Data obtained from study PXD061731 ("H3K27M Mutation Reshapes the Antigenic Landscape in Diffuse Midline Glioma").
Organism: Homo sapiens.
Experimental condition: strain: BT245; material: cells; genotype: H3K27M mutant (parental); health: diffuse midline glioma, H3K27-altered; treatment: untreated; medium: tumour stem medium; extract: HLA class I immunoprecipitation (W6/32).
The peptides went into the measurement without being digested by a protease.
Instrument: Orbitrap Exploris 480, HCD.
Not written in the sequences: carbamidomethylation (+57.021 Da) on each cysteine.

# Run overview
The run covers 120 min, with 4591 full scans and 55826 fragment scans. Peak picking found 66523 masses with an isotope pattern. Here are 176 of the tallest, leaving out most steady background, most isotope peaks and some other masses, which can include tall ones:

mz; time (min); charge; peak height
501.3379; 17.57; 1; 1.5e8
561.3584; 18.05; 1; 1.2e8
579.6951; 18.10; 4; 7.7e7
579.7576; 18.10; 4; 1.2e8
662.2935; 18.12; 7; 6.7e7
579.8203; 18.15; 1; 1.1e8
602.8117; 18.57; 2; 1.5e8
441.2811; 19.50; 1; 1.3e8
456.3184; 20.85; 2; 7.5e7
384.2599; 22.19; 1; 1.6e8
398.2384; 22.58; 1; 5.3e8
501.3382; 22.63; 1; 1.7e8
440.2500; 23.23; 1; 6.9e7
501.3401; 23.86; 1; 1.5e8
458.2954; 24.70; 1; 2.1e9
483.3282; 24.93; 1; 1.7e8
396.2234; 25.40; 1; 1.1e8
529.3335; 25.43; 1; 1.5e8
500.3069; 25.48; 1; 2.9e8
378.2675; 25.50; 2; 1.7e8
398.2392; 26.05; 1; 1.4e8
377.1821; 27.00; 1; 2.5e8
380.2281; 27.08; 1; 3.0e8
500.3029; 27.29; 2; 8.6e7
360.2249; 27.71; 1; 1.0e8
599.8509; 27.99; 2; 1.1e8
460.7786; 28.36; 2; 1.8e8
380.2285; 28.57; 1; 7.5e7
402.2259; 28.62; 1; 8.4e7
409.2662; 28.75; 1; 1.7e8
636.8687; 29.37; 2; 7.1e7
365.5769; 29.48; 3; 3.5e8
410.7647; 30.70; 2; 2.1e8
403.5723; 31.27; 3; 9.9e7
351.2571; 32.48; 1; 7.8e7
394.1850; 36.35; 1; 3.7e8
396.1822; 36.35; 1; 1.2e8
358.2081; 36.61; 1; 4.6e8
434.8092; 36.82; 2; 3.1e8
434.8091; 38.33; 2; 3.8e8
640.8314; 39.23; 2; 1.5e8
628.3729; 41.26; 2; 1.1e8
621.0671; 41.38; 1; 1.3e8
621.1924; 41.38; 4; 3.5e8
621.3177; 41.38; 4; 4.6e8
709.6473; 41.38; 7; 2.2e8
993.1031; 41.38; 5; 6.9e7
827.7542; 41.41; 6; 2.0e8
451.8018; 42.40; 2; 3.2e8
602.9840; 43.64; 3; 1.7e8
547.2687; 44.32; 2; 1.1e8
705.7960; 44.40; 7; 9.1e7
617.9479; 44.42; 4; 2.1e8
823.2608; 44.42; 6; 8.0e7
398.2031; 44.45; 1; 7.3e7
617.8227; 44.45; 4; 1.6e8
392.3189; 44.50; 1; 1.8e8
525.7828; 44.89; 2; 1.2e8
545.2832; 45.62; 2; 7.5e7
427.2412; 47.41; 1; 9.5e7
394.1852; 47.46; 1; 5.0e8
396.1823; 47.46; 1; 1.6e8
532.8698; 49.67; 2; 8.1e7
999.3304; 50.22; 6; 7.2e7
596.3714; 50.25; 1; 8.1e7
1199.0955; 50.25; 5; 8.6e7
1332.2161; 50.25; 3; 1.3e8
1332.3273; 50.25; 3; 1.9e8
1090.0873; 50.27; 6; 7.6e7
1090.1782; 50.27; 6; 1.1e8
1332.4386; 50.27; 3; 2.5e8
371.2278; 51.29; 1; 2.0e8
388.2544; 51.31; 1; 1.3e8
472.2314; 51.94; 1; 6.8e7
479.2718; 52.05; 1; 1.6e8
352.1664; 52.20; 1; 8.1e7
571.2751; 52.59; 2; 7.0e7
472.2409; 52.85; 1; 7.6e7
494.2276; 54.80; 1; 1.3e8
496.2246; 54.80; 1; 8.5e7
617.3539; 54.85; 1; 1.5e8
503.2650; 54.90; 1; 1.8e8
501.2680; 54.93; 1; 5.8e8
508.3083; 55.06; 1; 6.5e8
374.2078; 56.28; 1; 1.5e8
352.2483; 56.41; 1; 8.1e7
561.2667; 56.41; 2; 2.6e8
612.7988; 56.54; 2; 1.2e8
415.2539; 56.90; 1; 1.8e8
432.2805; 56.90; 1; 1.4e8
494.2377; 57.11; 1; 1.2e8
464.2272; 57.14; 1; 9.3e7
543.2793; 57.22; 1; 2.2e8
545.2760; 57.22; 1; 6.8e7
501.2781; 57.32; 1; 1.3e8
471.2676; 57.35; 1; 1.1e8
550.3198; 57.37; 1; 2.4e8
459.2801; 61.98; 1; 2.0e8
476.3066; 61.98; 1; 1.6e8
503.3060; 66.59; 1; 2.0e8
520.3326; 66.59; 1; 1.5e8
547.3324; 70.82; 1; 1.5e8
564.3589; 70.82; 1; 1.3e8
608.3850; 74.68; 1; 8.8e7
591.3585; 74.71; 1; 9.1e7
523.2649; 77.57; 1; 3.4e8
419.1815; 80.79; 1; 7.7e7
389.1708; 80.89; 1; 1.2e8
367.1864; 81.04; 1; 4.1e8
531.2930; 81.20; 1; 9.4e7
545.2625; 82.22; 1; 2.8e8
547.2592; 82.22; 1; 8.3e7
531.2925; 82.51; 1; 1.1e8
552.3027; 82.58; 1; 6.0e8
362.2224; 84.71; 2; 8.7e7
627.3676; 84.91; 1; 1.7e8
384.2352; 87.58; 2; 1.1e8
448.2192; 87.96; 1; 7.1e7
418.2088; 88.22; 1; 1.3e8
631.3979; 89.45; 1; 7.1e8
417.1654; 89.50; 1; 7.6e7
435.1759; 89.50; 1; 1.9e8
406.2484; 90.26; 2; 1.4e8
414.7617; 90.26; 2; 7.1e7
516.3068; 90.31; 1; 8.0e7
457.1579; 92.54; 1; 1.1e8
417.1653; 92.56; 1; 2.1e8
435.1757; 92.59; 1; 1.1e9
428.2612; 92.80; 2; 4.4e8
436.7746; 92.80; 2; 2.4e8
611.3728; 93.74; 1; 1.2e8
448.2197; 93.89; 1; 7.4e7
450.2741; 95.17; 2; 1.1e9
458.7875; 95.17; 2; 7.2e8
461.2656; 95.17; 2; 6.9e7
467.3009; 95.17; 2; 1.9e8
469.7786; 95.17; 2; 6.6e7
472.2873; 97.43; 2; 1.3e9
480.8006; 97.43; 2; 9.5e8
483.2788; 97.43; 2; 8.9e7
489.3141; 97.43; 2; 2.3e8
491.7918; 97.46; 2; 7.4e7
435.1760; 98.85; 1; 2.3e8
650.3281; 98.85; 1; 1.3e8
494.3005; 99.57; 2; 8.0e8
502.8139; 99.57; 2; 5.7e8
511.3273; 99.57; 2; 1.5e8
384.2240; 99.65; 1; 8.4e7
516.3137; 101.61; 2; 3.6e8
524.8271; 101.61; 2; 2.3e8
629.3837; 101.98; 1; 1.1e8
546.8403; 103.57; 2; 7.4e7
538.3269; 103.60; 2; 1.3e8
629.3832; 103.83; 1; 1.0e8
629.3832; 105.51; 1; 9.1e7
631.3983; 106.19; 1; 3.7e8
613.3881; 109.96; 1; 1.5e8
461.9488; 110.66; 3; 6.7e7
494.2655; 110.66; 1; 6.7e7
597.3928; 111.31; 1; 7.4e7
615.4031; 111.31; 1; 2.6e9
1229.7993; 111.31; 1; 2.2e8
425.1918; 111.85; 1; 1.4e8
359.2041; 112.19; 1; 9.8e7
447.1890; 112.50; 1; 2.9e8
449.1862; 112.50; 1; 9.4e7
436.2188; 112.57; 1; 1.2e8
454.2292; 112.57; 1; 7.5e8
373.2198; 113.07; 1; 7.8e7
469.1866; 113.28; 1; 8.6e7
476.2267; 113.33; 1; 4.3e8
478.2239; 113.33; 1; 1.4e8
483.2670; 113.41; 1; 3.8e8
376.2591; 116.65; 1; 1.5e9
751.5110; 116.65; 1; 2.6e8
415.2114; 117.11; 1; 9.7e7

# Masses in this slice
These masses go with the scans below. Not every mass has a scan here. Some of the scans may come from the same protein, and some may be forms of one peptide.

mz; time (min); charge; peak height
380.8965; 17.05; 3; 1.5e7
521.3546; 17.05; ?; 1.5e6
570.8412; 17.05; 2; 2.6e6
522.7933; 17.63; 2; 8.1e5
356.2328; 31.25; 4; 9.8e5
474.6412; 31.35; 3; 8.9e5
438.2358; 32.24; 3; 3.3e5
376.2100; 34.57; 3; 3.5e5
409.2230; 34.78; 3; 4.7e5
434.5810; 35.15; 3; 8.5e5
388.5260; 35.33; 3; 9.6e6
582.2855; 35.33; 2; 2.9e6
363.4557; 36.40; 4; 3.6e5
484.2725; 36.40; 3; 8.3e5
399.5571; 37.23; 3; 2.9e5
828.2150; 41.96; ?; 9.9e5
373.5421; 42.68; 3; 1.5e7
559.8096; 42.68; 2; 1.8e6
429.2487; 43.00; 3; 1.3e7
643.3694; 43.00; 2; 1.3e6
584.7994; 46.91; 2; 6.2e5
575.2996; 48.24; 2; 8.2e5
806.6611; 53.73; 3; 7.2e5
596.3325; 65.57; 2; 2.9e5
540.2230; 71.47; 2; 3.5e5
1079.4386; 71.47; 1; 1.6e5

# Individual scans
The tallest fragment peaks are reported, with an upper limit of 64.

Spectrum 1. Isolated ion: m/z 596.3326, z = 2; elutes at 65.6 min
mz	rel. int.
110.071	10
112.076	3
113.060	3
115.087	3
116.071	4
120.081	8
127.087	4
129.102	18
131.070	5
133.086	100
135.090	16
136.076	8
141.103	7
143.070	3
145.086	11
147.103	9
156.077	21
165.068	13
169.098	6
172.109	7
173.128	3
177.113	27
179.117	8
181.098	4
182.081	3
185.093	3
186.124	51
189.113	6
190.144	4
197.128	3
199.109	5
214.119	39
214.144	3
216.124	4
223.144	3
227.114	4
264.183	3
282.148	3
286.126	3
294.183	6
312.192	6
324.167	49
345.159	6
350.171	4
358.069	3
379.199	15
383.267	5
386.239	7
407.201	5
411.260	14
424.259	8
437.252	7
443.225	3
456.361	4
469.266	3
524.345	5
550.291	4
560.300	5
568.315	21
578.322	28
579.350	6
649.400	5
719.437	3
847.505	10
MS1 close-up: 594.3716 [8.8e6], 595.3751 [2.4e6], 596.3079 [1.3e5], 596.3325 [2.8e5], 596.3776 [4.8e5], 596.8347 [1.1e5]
Labelled peaks: 156.077 y(1), 227.114 y(2), 324.167 y(3), 437.252 y(4), 649.400 y(6), 847.505 y(8), 424.259 y(8)^2, 214.119 b(2), 345.159 b(3), 186.124 a(2), 294.183 PTL-18 internal, 312.192 PTL internal, 411.260 PTLV internal, 524.345 PTLVI internal, 110.071 immonium H
Assignment: NVMPTLVIPAH
Match probability: 99%
Other candidates: none

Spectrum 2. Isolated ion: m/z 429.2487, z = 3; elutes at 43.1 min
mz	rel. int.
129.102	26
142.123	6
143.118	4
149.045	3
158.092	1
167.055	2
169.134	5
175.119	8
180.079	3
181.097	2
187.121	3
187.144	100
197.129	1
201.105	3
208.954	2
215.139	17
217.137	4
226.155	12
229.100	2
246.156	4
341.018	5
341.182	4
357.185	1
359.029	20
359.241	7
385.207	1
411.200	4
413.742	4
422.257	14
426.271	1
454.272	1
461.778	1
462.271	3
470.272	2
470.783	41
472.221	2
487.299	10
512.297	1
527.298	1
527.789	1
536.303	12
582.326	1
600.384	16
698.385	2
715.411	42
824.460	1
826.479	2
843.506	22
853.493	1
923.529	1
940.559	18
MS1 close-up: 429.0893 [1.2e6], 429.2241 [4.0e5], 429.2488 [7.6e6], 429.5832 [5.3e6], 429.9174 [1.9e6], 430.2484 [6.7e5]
Labelled peaks: 175.119 y(1), 246.156 y(2), 359.241 y(3), 487.299 y(4), 600.384 y(5), 715.411 y(6), 843.506 y(7), 422.257 y(7)^2, 940.559 y(8), 470.783 y(8)^2, 536.303 y(9)^2, 215.139 b(2), 158.092 y(1)-17, 470.272 y(4)-17, 698.385 y(6)-17, 826.479 y(7)-17, 413.742 y(7)-17^2, 923.529 y(8)-17, 461.778 y(8)-18^2, 462.271 y(8)-17^2, 527.298 y(9)-18^2, 527.789 y(9)-17^2, 197.129 b(2)-18, 187.144 a(2), 201.105 MP-28 internal, 226.155 PK internal, 229.100 MP internal, 341.182 PKD internal, 426.271 IQLA internal, 472.221 MPKD internal, 582.326 PKDIQ internal
Assignment: TIMPKDIQLAR
Match probability: 99%
Other candidates: none

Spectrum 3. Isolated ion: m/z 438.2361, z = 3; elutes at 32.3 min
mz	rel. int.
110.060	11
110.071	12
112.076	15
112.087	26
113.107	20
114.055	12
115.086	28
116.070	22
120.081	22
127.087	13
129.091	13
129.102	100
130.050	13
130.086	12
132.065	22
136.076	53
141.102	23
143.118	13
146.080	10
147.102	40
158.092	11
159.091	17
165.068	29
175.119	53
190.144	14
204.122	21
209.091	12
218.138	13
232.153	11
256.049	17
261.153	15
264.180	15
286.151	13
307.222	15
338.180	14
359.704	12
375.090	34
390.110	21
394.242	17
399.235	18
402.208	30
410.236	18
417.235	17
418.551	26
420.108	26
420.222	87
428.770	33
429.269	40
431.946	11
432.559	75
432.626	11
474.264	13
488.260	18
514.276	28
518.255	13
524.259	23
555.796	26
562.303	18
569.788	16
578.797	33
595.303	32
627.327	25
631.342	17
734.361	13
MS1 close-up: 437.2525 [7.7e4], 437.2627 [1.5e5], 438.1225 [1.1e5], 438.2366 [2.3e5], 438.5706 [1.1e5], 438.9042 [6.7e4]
Labelled peaks: 175.119 y(1), 338.180 y(2), 524.259 y(3), 595.303 y(4), 514.276 y(7)^2, 578.797 y(8)^2, 286.151 b(2), 399.235 b(3), 562.303 b(4), 359.704 b(5)^2, 488.260 b(7)^2, 569.788 b(8)^2, 158.092 y(1)-17, 432.559 precursor-17^3, 112.087 immonium R-17, 136.076 immonium Y, 159.091 immonium W
Assignment: RELYRAWYR
Match probability: 99%
Other candidates: none

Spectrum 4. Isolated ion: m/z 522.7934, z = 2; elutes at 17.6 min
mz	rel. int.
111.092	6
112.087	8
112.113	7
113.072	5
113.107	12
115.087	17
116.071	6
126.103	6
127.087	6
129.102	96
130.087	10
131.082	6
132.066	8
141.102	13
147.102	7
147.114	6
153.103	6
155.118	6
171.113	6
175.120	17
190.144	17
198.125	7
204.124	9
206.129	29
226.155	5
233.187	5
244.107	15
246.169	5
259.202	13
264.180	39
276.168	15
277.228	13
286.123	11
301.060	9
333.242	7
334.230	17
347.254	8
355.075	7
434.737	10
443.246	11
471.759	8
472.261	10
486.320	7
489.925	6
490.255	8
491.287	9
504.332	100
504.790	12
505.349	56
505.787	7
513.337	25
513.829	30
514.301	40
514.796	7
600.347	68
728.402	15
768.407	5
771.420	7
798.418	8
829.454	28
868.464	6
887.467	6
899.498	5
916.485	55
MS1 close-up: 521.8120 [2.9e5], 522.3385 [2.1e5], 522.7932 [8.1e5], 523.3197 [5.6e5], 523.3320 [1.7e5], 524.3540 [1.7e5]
Labelled peaks: 175.120 y(1), 276.168 y(2), 600.347 y(5), 728.402 y(6), 829.454 y(7), 916.485 y(8), 198.125 b(2)-18, 112.087 immonium R-17
Assignment: KSTQPLNTR
Match probability: 99%
Other candidates: none

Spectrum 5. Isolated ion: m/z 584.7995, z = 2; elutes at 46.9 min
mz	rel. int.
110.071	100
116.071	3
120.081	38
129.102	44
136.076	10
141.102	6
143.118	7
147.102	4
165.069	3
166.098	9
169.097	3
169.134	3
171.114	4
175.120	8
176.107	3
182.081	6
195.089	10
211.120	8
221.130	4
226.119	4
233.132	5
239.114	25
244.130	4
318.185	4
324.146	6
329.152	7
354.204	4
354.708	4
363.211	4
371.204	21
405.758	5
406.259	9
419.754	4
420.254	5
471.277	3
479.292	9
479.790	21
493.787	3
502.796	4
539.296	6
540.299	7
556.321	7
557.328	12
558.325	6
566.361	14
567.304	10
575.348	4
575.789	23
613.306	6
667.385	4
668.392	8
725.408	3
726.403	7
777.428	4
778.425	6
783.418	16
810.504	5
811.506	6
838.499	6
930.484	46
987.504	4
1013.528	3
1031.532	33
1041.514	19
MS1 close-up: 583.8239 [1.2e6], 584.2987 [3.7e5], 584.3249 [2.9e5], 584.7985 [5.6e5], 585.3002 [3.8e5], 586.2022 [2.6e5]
Labelled peaks: 175.120 y(1), 613.306 y(4), 726.403 y(5), 783.418 y(6), 930.484 y(7), 1031.532 y(8), 239.114 b(2), 1013.528 y(8)-18, 211.120 a(2), 575.789 precursor-18^2, 143.118 GL-28 internal, 171.114 GL internal, 110.071 immonium H, 120.081 immonium F, 136.076 immonium Y
Assignment: HTFGLFYQR
Match probability: 99%
Other candidates: none

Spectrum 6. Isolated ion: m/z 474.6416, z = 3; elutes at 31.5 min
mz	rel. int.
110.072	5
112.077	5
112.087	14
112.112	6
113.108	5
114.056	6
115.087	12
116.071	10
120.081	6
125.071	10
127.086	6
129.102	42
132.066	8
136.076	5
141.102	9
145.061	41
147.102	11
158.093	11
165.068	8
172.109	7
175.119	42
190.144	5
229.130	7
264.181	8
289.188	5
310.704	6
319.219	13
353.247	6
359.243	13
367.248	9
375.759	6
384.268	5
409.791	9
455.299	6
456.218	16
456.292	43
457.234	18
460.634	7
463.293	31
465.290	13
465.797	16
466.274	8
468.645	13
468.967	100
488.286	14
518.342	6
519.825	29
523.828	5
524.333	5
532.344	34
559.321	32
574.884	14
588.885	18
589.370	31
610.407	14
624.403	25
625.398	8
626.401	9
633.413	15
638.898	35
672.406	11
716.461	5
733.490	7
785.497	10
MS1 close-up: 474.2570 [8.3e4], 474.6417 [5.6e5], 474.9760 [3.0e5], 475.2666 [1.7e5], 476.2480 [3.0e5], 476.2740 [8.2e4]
Labelled peaks: 175.119 y(1), 359.243 y(3), 488.286 y(4), 559.321 y(5), 672.406 y(6), 785.497 y(7), 519.825 y(9)^2, 384.268 b(3), 319.219 b(5)^2, 375.759 b(6)^2, 532.344 b(9)^2, 588.885 b(10)^2, 624.403 b(11)^2, 158.093 y(1)-17, 229.130 y(2)-17, 589.370 y(10)-17^2, 638.898 y(11)-17^2, 367.248 b(3)-17, 310.704 b(5)-17^2, 733.490 b(6)-17, 523.828 b(9)-17^2, 468.645 precursor-18^3, 468.967 precursor-17^3, 112.087 immonium R-17, 524.333 b(9)-17^2 isotope
Assignment: KVRPRLIAELAR
Match probability: 99%
Other candidates: none

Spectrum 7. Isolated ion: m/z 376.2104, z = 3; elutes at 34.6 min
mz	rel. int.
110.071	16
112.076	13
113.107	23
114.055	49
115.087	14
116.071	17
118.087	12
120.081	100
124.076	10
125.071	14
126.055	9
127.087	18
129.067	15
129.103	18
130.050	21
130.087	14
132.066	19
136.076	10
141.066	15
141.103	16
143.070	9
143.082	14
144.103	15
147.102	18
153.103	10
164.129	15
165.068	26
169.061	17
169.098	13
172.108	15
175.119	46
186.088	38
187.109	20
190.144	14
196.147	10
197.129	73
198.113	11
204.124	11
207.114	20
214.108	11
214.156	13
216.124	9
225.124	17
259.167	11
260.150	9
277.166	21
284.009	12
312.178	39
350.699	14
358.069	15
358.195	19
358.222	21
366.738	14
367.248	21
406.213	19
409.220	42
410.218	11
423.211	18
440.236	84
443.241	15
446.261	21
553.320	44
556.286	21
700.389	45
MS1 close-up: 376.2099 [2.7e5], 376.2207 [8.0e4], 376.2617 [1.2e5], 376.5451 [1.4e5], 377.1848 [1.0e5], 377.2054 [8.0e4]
Labelled peaks: 175.119 y(1), 312.178 y(2), 440.236 y(3), 553.320 y(4), 277.166 y(4)^2, 700.389 y(5), 350.699 y(5)^2, 443.241 y(7)^2, 423.211 y(3)-17, 406.213 y(6)-17^2, 225.124 b(2)-17, 409.220 b(4)-18, 556.286 b(5)-18, 214.156 a(2), 110.071 immonium H, 120.081 immonium F
Assignment: QLGQFLQHR
Match probability: 99%
Other candidates: none

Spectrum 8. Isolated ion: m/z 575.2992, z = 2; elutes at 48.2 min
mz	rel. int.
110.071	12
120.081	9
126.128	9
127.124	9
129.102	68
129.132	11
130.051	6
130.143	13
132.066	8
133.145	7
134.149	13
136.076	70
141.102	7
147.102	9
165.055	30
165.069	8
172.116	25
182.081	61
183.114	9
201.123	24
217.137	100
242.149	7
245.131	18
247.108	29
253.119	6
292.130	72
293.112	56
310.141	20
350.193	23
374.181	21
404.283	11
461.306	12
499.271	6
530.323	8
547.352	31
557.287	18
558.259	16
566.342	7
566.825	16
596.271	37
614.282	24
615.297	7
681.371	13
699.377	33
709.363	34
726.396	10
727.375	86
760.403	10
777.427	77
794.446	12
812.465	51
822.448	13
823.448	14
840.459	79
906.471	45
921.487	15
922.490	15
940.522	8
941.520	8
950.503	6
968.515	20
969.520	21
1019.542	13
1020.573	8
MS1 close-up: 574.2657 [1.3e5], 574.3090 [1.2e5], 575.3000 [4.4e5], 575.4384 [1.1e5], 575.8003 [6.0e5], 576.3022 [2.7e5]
Labelled peaks: 182.081 y(1), 310.141 y(2), 921.487 y(7), 614.282 b(5), 727.375 b(6), 840.459 b(7), 968.515 b(8), 292.130 y(2)-18, 293.112 y(2)-17, 709.363 b(6)-18, 822.448 b(7)-18, 950.503 b(8)-18, 201.123 a(2), 699.377 a(6), 812.465 a(7), 940.522 a(8), 136.076 immonium Y, 922.490 y(7) isotope, 941.520 a(8) isotope, 969.520 b(8) isotope
Assignment: EVDRNLIQY
Match probability: 99%
Other candidates: none

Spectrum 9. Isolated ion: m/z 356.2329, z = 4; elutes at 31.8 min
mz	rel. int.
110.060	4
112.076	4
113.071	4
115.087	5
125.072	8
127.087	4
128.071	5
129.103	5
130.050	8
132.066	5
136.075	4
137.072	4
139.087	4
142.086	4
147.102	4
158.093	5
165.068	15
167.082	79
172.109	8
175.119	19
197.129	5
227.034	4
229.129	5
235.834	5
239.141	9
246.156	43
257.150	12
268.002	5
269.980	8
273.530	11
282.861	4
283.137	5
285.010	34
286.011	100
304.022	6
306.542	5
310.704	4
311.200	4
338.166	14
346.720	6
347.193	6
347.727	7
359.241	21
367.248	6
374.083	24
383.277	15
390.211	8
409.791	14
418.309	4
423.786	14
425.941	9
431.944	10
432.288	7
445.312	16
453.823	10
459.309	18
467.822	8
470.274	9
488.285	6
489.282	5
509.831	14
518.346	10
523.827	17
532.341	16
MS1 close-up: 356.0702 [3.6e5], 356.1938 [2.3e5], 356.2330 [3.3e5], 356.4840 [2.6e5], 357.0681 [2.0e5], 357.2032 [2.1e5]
Same neutral mass as scan 6, in a different charge state and at about the same time. The peaks in common include that scan's b(9)^2, y(1), y(3) and y(4).
Labelled peaks: 175.119 y(1), 246.156 y(2), 359.241 y(3), 488.285 y(4), 431.944 y(11)^3, 467.822 b(8)^2, 532.341 b(9)^2, 158.093 y(1)-17, 229.129 y(2)-17, 470.274 y(4)-18, 367.248 b(3)-17, 310.704 b(5)-17^2, 423.786 b(7)-17^2, 459.309 b(8)-17^2, 523.827 b(9)-17^2, 383.277 RLI internal
Assignment: KVRPRLIAELAR
Match probability: 90%
Other candidates: none

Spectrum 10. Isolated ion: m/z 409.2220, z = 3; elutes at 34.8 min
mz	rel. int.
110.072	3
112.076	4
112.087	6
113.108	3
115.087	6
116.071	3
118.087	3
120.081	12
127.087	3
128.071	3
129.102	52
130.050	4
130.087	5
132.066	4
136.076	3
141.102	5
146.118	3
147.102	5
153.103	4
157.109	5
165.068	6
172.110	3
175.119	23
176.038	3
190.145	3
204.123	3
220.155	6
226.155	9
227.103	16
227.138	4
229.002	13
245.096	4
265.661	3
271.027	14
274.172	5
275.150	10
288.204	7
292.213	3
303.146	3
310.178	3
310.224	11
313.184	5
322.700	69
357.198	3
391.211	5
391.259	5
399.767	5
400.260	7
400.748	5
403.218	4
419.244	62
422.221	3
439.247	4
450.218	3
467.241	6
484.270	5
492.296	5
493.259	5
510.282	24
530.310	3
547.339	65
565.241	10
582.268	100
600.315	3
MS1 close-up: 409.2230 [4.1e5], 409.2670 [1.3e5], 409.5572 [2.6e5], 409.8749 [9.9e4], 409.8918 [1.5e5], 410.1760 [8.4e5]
Labelled peaks: 175.119 y(1), 288.204 y(2), 419.244 y(3), 547.339 y(4), 274.172 y(4)^2, 322.700 y(5)^2, 467.241 b(3), 582.268 b(4), 157.109 y(1)-18, 530.310 y(4)-17, 265.661 y(4)-17^2, 303.146 b(2)-17, 450.218 b(3)-17, 565.241 b(4)-17, 439.247 a(3), 403.218 precursor-18^3, 226.155 PK internal, 357.198 PKM internal, 112.087 immonium R-17, 120.081 immonium F, 136.076 immonium Y
Assignment: RYFDPKMLR
Match probability: 99%
Other candidates: none

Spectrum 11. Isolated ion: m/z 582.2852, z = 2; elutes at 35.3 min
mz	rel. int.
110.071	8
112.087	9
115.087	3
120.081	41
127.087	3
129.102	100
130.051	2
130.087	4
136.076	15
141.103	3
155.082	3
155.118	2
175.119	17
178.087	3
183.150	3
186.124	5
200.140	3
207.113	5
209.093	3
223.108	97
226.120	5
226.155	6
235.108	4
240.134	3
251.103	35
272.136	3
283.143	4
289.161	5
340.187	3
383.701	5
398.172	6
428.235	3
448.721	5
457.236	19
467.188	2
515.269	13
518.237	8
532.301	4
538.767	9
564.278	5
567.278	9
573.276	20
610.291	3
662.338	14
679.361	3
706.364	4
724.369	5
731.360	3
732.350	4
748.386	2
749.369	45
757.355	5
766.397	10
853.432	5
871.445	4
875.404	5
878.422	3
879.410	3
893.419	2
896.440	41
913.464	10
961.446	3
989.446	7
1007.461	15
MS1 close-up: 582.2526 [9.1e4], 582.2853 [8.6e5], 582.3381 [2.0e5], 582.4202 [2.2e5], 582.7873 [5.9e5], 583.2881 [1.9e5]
Labelled peaks: 175.119 y(1), 289.161 y(2), 679.361 y(5), 340.187 y(5)^2, 766.397 y(6), 383.701 y(6)^2, 913.464 y(7), 457.236 y(7)^2, 538.767 y(8)^2, 251.103 b(2), 398.172 b(3), 875.404 b(7), 989.446 b(8), 272.136 y(2)-17, 428.235 y(3)-17, 515.269 y(4)-17, 662.338 y(5)-17, 748.386 y(6)-18, 749.369 y(6)-17, 896.440 y(7)-17, 448.721 y(7)-17^2, 467.188 b(4)-18, 223.108 a(2), 573.276 precursor-18^2, 207.113 FS-28 internal, 235.108 FS internal, 112.087 immonium R-17, 120.081 immonium F, 136.076 immonium Y
Assignment: SYFSFSRNR
Match probability: 99%
Other candidates: none

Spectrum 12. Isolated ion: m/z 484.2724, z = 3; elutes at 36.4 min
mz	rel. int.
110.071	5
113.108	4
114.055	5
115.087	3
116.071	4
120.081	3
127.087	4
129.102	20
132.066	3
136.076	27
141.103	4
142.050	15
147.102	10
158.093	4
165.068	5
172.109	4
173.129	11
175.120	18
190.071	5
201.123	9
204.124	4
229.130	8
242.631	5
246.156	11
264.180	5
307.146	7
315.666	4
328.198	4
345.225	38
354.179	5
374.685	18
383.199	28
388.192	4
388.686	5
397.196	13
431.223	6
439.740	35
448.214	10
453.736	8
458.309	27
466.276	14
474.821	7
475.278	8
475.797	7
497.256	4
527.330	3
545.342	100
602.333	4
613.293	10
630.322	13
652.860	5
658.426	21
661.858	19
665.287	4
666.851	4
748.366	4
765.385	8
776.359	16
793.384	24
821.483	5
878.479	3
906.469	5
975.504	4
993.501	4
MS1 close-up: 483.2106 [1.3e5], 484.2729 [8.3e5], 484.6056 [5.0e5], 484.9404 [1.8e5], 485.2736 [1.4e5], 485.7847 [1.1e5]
Labelled peaks: 175.120 y(1), 246.156 y(2), 345.225 y(3), 458.309 y(4), 545.342 y(5), 658.426 y(6), 821.483 y(7), 661.858 y(11)^2, 630.322 b(5), 315.666 b(5)^2, 793.384 b(6), 397.196 b(6)^2, 906.469 b(7), 453.736 b(7)^2, 993.501 b(8), 497.256 b(8)^2, 158.093 y(1)-17, 229.130 y(2)-17, 328.198 y(3)-17, 527.330 y(5)-18, 602.333 y(10)-18^2, 242.631 b(4)-17^2, 613.293 b(5)-17, 776.359 b(6)-17, 388.192 b(6)-18^2, 388.686 b(6)-17^2, 878.479 a(7), 173.129 LS-28 internal, 201.123 LS internal, 136.076 immonium Y
Assignment: KTRDEYLSLVAR
Match probability: 99%
Other candidates: none

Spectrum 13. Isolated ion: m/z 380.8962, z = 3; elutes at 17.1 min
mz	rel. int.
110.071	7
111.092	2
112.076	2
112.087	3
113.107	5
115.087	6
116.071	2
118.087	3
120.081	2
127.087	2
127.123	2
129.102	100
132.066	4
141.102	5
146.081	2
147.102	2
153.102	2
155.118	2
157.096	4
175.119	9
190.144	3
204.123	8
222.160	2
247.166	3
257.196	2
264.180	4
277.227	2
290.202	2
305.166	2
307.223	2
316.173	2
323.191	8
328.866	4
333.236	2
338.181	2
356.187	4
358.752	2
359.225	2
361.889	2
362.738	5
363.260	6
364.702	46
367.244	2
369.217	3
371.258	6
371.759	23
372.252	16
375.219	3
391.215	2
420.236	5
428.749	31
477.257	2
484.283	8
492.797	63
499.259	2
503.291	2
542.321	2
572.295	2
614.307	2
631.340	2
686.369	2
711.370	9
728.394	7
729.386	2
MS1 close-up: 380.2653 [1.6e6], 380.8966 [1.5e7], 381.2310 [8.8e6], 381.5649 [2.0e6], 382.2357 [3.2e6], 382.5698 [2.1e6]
Labelled peaks: 175.119 y(1), 338.181 y(2), 631.340 y(4), 316.173 y(4)^2, 728.394 y(5), 364.702 y(5)^2, 428.749 y(6)^2, 492.797 y(7)^2, 328.866 y(7)^3, 542.321 y(8)^2, 361.889 y(8)^3, 157.096 b(2), 477.257 y(3)-17, 614.307 y(4)-17, 711.370 y(5)-17, 356.187 y(5)-17^2, 420.236 y(6)-17^2, 484.283 y(7)-17^2, 129.102 a(2), 257.196 a(3), 375.219 precursor-17^3, 110.071 immonium H, 112.087 immonium R-17
Assignment: GVKKPHRYR
Match probability: 99%
Other candidates: none

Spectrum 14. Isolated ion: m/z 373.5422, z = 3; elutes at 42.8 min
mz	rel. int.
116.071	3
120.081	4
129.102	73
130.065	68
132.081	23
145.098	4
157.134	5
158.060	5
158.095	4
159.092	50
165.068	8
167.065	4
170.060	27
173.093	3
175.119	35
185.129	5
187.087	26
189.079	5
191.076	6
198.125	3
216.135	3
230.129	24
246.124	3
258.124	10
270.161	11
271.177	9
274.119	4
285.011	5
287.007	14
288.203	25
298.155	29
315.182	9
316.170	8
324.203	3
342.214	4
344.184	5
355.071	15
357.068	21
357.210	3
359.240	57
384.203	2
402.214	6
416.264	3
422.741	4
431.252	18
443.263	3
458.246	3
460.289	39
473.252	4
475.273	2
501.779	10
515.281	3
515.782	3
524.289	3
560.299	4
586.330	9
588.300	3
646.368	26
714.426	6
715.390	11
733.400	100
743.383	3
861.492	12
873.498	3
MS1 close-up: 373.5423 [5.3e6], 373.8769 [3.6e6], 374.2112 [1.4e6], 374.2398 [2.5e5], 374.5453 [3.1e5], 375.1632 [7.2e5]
Labelled peaks: 175.119 y(1), 288.203 y(2), 359.240 y(3), 460.289 y(4), 646.368 y(5), 733.400 y(6), 861.492 y(7), 431.252 y(7)^2, 524.289 y(8)^2, 258.124 b(2), 473.252 b(4), 158.095 y(1)-17, 271.177 y(2)-17, 342.214 y(3)-17, 443.263 y(4)-17, 715.390 y(6)-18, 422.741 y(7)-17^2, 515.281 y(8)-18^2, 515.782 y(8)-17^2, 230.129 a(2), 145.098 TA-28 internal, 157.134 AL-28 internal, 173.093 TA internal, 185.129 AL internal, 198.125 KS-18 internal, 216.135 KS internal, 246.124 SW-28 internal, 274.119 SW internal, 315.182 WK internal, 384.203 WKS-18 internal, 402.214 WKS internal, 159.092 immonium W
Assignment: AWKSWTALR
Match probability: 99%
Other candidates: none

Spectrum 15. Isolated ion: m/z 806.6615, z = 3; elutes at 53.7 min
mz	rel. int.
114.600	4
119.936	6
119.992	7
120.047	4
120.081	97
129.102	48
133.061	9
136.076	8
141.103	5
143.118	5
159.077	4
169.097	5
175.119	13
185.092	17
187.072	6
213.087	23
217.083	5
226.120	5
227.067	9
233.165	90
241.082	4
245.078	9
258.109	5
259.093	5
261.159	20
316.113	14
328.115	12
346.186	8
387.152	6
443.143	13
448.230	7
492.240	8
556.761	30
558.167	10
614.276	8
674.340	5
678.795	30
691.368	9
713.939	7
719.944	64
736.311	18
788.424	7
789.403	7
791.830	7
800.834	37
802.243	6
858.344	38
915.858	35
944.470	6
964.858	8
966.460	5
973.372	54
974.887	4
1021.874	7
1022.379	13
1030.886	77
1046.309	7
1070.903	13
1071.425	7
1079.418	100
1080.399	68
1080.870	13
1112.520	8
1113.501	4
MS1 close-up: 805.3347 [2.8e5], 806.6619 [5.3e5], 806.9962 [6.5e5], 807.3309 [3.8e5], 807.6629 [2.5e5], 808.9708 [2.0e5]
Labelled peaks: 175.119 y(1), 448.230 y(3), 691.368 y(5), 346.186 y(5)^2, 492.240 y(7)^2, 1112.520 y(8), 556.761 y(8)^2, 614.276 y(9)^2, 678.795 y(10)^2, 736.311 y(11)^2, 800.834 y(12)^2, 858.344 y(13)^2, 915.858 y(14)^2, 973.372 y(15)^2, 1030.886 y(16)^2, 1079.418 y(17)^2, 719.944 y(17)^3, 261.159 b(2), 674.340 y(5)-17, 791.830 y(12)-18^2, 964.858 y(15)-17^2, 1021.874 y(16)-18^2, 1022.379 y(16)-17^2, 1070.903 y(17)-17^2, 233.165 a(2), 185.092 PD-28 internal, 213.087 PD internal, 217.083 ES internal, 227.067 DE-18 internal, 245.078 DE internal, 328.115 PDD internal, 443.143 PDDD internal, 558.167 PDDDD internal, 120.081 immonium F, 136.076 immonium Y
Assignment: FLPDDDDEDEDEYESRSWR
Match probability: 99%
Other candidates: none

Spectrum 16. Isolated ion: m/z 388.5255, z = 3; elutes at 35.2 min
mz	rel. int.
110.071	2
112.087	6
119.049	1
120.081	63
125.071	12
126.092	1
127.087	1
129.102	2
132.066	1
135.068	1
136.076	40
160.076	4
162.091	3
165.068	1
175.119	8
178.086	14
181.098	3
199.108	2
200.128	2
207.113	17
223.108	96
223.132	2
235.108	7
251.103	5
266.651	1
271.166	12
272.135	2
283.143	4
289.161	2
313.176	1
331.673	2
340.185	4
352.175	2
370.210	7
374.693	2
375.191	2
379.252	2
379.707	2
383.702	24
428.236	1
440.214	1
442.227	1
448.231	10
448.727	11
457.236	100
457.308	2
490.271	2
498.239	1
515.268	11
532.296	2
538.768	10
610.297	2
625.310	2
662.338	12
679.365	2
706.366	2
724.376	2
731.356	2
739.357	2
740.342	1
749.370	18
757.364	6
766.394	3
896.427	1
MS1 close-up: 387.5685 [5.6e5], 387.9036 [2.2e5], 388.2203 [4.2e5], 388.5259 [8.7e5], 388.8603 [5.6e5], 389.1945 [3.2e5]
The same neutral mass as scan 11, in a different charge state and at about the same time. Shared peaks include that scan's y(1), y(2), y(5), y(5)^2, y(6), y(6)^2, y(7)^2 and y(8)^2.
Labelled peaks: 175.119 y(1), 289.161 y(2), 223.132 y(3)^2, 532.296 y(4), 266.651 y(4)^2, 679.365 y(5), 340.185 y(5)^2, 766.394 y(6), 383.702 y(6)^2, 457.236 y(7)^2, 538.768 y(8)^2, 251.103 b(2), 272.135 y(2)-17, 428.236 y(3)-17, 515.268 y(4)-17, 662.338 y(5)-17, 331.673 y(5)-17^2, 749.370 y(6)-17, 374.693 y(6)-18^2, 375.191 y(6)-17^2, 448.231 y(7)-18^2, 448.727 y(7)-17^2, 223.108 a(2), 207.113 FS-28 internal, 235.108 FS internal, 112.087 immonium R-17, 120.081 immonium F, 136.076 immonium Y
Assignment: SYFSFSRNR
Match probability: 99%
Other candidates: none

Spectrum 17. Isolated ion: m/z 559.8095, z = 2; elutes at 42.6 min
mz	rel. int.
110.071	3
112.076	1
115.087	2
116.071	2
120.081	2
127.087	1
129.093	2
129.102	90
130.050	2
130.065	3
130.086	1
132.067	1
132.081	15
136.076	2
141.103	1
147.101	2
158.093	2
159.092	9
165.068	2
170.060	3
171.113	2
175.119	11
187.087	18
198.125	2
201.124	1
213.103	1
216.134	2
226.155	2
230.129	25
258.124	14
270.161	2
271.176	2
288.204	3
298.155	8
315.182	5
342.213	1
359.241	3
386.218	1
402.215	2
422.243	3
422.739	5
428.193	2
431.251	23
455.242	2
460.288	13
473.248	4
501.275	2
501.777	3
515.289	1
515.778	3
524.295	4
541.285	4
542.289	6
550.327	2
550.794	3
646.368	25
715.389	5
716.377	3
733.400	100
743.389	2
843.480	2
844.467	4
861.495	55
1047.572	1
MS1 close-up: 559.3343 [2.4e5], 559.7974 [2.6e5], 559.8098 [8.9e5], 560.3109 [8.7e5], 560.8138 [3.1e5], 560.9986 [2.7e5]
Same neutral mass as scan 14, at another charge and at about the same time. Recurring here: that scan's y(2), y(3), y(4), y(5), y(6), y(7), y(7)^2 and y(8)^2.
Labelled peaks: 175.119 y(1), 288.204 y(2), 359.241 y(3), 460.288 y(4), 646.368 y(5), 733.400 y(6), 861.495 y(7), 431.251 y(7)^2, 1047.572 y(8), 524.295 y(8)^2, 258.124 b(2), 386.218 b(3), 473.248 b(4), 158.093 y(1)-17, 271.176 y(2)-17, 342.213 y(3)-17, 715.389 y(6)-18, 716.377 y(6)-17, 843.480 y(7)-18, 844.467 y(7)-17, 422.243 y(7)-18^2, 422.739 y(7)-17^2, 515.289 y(8)-18^2, 515.778 y(8)-17^2, 455.242 b(4)-18, 230.129 a(2), 198.125 KS-18 internal, 216.134 KS internal, 315.182 WK internal, 402.215 WKS internal, 159.092 immonium W
Assignment: AWKSWTALR
Match probability: 99%
Other candidates: none

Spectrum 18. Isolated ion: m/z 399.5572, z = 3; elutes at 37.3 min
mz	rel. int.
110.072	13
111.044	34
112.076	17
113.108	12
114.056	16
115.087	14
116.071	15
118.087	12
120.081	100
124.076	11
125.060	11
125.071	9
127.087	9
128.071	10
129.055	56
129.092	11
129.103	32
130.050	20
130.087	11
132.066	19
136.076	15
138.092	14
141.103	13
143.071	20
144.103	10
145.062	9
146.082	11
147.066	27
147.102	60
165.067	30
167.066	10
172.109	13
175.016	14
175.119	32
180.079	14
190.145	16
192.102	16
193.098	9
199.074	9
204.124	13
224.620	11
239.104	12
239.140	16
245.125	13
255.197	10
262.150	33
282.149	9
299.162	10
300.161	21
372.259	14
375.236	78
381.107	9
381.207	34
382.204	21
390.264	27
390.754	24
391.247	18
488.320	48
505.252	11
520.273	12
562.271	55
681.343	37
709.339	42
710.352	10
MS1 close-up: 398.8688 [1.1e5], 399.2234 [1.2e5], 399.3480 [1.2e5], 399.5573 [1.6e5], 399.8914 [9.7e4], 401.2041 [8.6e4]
Labelled peaks: 175.119 y(1), 262.150 y(2), 375.236 y(3), 488.320 y(4), 224.620 b(3)^2, 505.252 b(4), 562.271 b(5), 709.339 b(6), 245.125 y(2)-17, 681.343 a(6), 120.081 immonium F, 136.076 immonium Y
Assignment: RYQGGFLISR
Match probability: 99%
Other candidates: none

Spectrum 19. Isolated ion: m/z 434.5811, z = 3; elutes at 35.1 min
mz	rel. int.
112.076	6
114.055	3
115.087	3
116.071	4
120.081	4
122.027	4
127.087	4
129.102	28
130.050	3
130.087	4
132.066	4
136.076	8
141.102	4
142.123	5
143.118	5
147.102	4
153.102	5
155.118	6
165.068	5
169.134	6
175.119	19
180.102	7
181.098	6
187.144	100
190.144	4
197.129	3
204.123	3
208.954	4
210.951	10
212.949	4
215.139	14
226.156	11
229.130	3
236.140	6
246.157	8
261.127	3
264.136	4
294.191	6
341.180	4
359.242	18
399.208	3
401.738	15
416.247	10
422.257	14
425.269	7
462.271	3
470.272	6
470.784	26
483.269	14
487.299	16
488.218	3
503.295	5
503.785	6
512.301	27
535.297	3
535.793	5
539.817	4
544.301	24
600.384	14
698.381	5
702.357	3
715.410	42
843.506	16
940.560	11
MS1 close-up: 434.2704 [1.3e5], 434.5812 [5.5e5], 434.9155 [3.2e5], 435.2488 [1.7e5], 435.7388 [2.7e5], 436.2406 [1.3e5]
Against scan 2, the neutral mass is about 16.00 Da heavier. The peaks in common include scan 2's y(3), y(4), y(5), y(6), y(7), y(7)^2, y(8) and y(8)^2. Shifted by that mass, divided by the ion's charge: that scan's y(9)^2 to 544.301.
Labelled peaks: 175.119 y(1), 246.157 y(2), 359.242 y(3), 487.299 y(4), 600.384 y(5), 715.410 y(6), 843.506 y(7), 422.257 y(7)^2, 940.560 y(8), 470.784 y(8)^2, 544.301 y(9)^2, 215.139 b(2), 702.357 b(6), 229.130 y(2)-17, 470.272 y(4)-17, 698.381 y(6)-17, 462.271 y(8)-17^2, 512.301 y(9)-64^2, 535.297 y(9)-18^2, 535.793 y(9)-17^2, 197.129 b(2)-18, 187.144 a(2), 226.156 PK internal, 261.127 IM[+15.9949] internal, 341.180 PKD internal, 488.218 M[+15.9949]PKD internal
Assignment: TIM[+15.9949]PKDIQLAR
Match probability: 99%
Other candidates: none

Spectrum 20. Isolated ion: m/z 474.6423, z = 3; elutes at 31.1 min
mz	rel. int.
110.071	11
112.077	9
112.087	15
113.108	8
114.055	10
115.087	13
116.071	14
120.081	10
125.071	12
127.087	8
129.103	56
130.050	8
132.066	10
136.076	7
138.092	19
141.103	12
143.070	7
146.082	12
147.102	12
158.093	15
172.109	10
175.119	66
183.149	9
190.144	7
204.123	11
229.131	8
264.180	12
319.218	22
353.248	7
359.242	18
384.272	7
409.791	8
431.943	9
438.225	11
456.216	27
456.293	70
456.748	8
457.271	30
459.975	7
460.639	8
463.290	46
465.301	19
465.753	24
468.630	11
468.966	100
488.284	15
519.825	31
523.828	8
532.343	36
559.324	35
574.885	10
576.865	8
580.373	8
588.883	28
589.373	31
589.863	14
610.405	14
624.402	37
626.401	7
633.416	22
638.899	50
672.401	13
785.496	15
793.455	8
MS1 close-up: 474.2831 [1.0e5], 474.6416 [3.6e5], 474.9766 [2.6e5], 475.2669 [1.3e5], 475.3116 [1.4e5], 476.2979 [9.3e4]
Same precursor as scan 6 and at about the same time. Recurring here: scan 6's b(11)^2, y(1), y(3), y(4), y(5), y(6), y(7) and y(9)^2.
Labelled peaks: 175.119 y(1), 359.242 y(3), 488.284 y(4), 559.324 y(5), 672.401 y(6), 785.496 y(7), 519.825 y(9)^2, 431.943 y(11)^3, 384.272 b(3), 319.218 b(5)^2, 532.343 b(9)^2, 588.883 b(10)^2, 624.402 b(11)^2, 158.093 y(1)-17, 229.131 y(2)-17, 589.373 y(10)-17^2, 638.899 y(11)-17^2, 523.828 b(9)-17^2, 580.373 b(10)-17^2, 468.966 precursor-17^3, 112.087 immonium R-17
Assignment: KVRPRLIAELAR
Match probability: 99%
Other candidates: none

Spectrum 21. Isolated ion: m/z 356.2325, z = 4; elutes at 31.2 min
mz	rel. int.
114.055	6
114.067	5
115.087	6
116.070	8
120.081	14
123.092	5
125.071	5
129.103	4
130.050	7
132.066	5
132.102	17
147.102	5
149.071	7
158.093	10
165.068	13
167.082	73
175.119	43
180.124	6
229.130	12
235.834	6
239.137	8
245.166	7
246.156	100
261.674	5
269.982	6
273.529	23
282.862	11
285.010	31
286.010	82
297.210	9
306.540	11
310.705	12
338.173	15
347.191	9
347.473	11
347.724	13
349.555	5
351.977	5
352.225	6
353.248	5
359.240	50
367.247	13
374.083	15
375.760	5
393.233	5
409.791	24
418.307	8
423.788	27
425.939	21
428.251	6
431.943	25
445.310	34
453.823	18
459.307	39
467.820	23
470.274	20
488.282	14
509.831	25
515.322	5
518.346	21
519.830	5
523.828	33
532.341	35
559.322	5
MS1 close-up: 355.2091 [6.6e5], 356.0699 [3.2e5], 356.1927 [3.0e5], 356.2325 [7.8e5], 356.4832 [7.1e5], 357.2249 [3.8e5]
Same precursor as scan 9. Recurring here: scan 9's b(8)^2, b(9)^2, y(1), y(2), y(3), y(4) and y(11)^3.
Labelled peaks: 175.119 y(1), 246.156 y(2), 359.240 y(3), 180.124 y(3)^2, 488.282 y(4), 559.322 y(5), 519.830 y(9)^2, 431.943 y(11)^3, 375.760 b(6)^2, 467.820 b(8)^2, 532.341 b(9)^2, 158.093 y(1)-17, 229.130 y(2)-17, 470.274 y(4)-18, 367.247 b(3)-17, 310.705 b(5)-17^2, 423.788 b(7)-17^2, 459.307 b(8)-17^2, 523.828 b(9)-17^2, 351.977 precursor-17^4, 352.225 precursor-17^4 isotope
Assignment: KVRPRLIAELAR
Match probability: 99%
Other candidates: none

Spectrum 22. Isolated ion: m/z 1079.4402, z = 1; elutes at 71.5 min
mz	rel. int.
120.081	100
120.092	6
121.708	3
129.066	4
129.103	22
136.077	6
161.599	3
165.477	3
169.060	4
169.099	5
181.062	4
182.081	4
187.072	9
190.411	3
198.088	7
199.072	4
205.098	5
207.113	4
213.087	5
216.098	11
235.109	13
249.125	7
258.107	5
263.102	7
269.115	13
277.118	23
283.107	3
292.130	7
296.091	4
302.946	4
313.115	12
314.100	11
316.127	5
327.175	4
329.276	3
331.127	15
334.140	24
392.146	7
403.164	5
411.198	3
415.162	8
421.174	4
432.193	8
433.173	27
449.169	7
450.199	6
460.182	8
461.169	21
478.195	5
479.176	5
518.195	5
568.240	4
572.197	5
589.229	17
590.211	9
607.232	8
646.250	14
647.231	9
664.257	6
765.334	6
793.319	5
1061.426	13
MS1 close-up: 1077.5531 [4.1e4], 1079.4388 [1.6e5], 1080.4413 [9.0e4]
Labelled peaks: 182.081 y(1), 269.115 y(2), 216.098 b(2), 331.127 b(3), 478.195 b(4), 607.232 b(5), 664.257 b(6), 460.182 b(4)-18, 461.169 b(4)-17, 589.229 b(5)-18, 590.211 b(5)-17, 646.250 b(6)-18, 647.231 b(6)-17, 793.319 b(7)-18, 450.199 a(4), 1061.426 precursor-18, 169.060 EG-18 internal, 187.072 EG internal, 205.098 GF internal, 207.113 FS-28 internal, 235.109 FS internal, 249.125 FE-28 internal, 263.102 DF internal, 277.118 FE internal, 292.130 GFS internal, 334.140 FEG internal, 392.146 DFE internal, 421.174 EGFS internal, 449.169 DFEG internal, 479.176 SDFE internal, 120.081 immonium F, 136.077 immonium Y
Assignment: QSDFEGFSY
Match probability: 90%
Other candidates: none

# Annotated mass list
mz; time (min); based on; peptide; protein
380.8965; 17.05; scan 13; GVKKPHRYR; H3-3A (or a close relative)
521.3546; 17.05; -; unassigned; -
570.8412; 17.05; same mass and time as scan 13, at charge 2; GVKKPHRYR; H3-3A (or a close relative)
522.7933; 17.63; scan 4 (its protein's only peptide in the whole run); KSTQPLNTR; WAPL (rests on one peptide)
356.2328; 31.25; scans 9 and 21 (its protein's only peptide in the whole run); KVRPRLIAELAR; MRPS34 (rests on one peptide)
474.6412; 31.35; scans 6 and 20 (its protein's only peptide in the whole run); KVRPRLIAELAR; MRPS34 (rests on one peptide)
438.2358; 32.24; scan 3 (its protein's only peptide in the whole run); RELYRAWYR; NDUFA6 (rests on one peptide)
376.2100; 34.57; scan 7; QLGQFLQHR; AP2A1 (or a close relative)
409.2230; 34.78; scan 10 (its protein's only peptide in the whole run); RYFDPKMLR; SCFD1 (rests on one peptide)
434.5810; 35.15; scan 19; TIM[+15.9949]PKDIQLAR; H3-3A (or a close relative)
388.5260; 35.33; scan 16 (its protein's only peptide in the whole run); SYFSFSRNR; APEX2 (rests on one peptide)
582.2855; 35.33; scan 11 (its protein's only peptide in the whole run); SYFSFSRNR; APEX2 (rests on one peptide)
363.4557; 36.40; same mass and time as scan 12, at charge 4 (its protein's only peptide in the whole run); KTRDEYLSLVAR; MED15 (rests on one peptide)
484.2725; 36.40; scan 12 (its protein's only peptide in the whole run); KTRDEYLSLVAR; MED15 (rests on one peptide)
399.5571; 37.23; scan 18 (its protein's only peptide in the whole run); RYQGGFLISR; NPEPPS (rests on one peptide)
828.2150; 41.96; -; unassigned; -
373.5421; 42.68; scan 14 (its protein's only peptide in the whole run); AWKSWTALR; TMX3 (rests on one peptide)
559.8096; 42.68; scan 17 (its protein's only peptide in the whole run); AWKSWTALR; TMX3 (rests on one peptide)
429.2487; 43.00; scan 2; TIMPKDIQLAR; H3-3A (or a close relative)
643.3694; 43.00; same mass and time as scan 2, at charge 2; TIMPKDIQLAR; H3-3A (or a close relative)
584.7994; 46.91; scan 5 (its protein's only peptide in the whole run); HTFGLFYQR; FAM111B (rests on one peptide)
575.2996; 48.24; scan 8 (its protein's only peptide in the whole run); EVDRNLIQY; FREM2 (rests on one peptide)
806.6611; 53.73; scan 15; FLPDDDDEDEDEYESRSWR; RBM27
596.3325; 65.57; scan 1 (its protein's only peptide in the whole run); NVMPTLVIPAH; FAM171A2 (rests on one peptide)
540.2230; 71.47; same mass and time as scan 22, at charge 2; QSDFEGFSY; PRKCA
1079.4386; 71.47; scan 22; QSDFEGFSY; PRKCA

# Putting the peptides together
- Scans 2, 13 and 19: 2 peptides of Histone H3.3 (H3-3A, P84243). These scans cover residues 35-43 and 119-129 of its 136 residues. Each could also come from a close relative.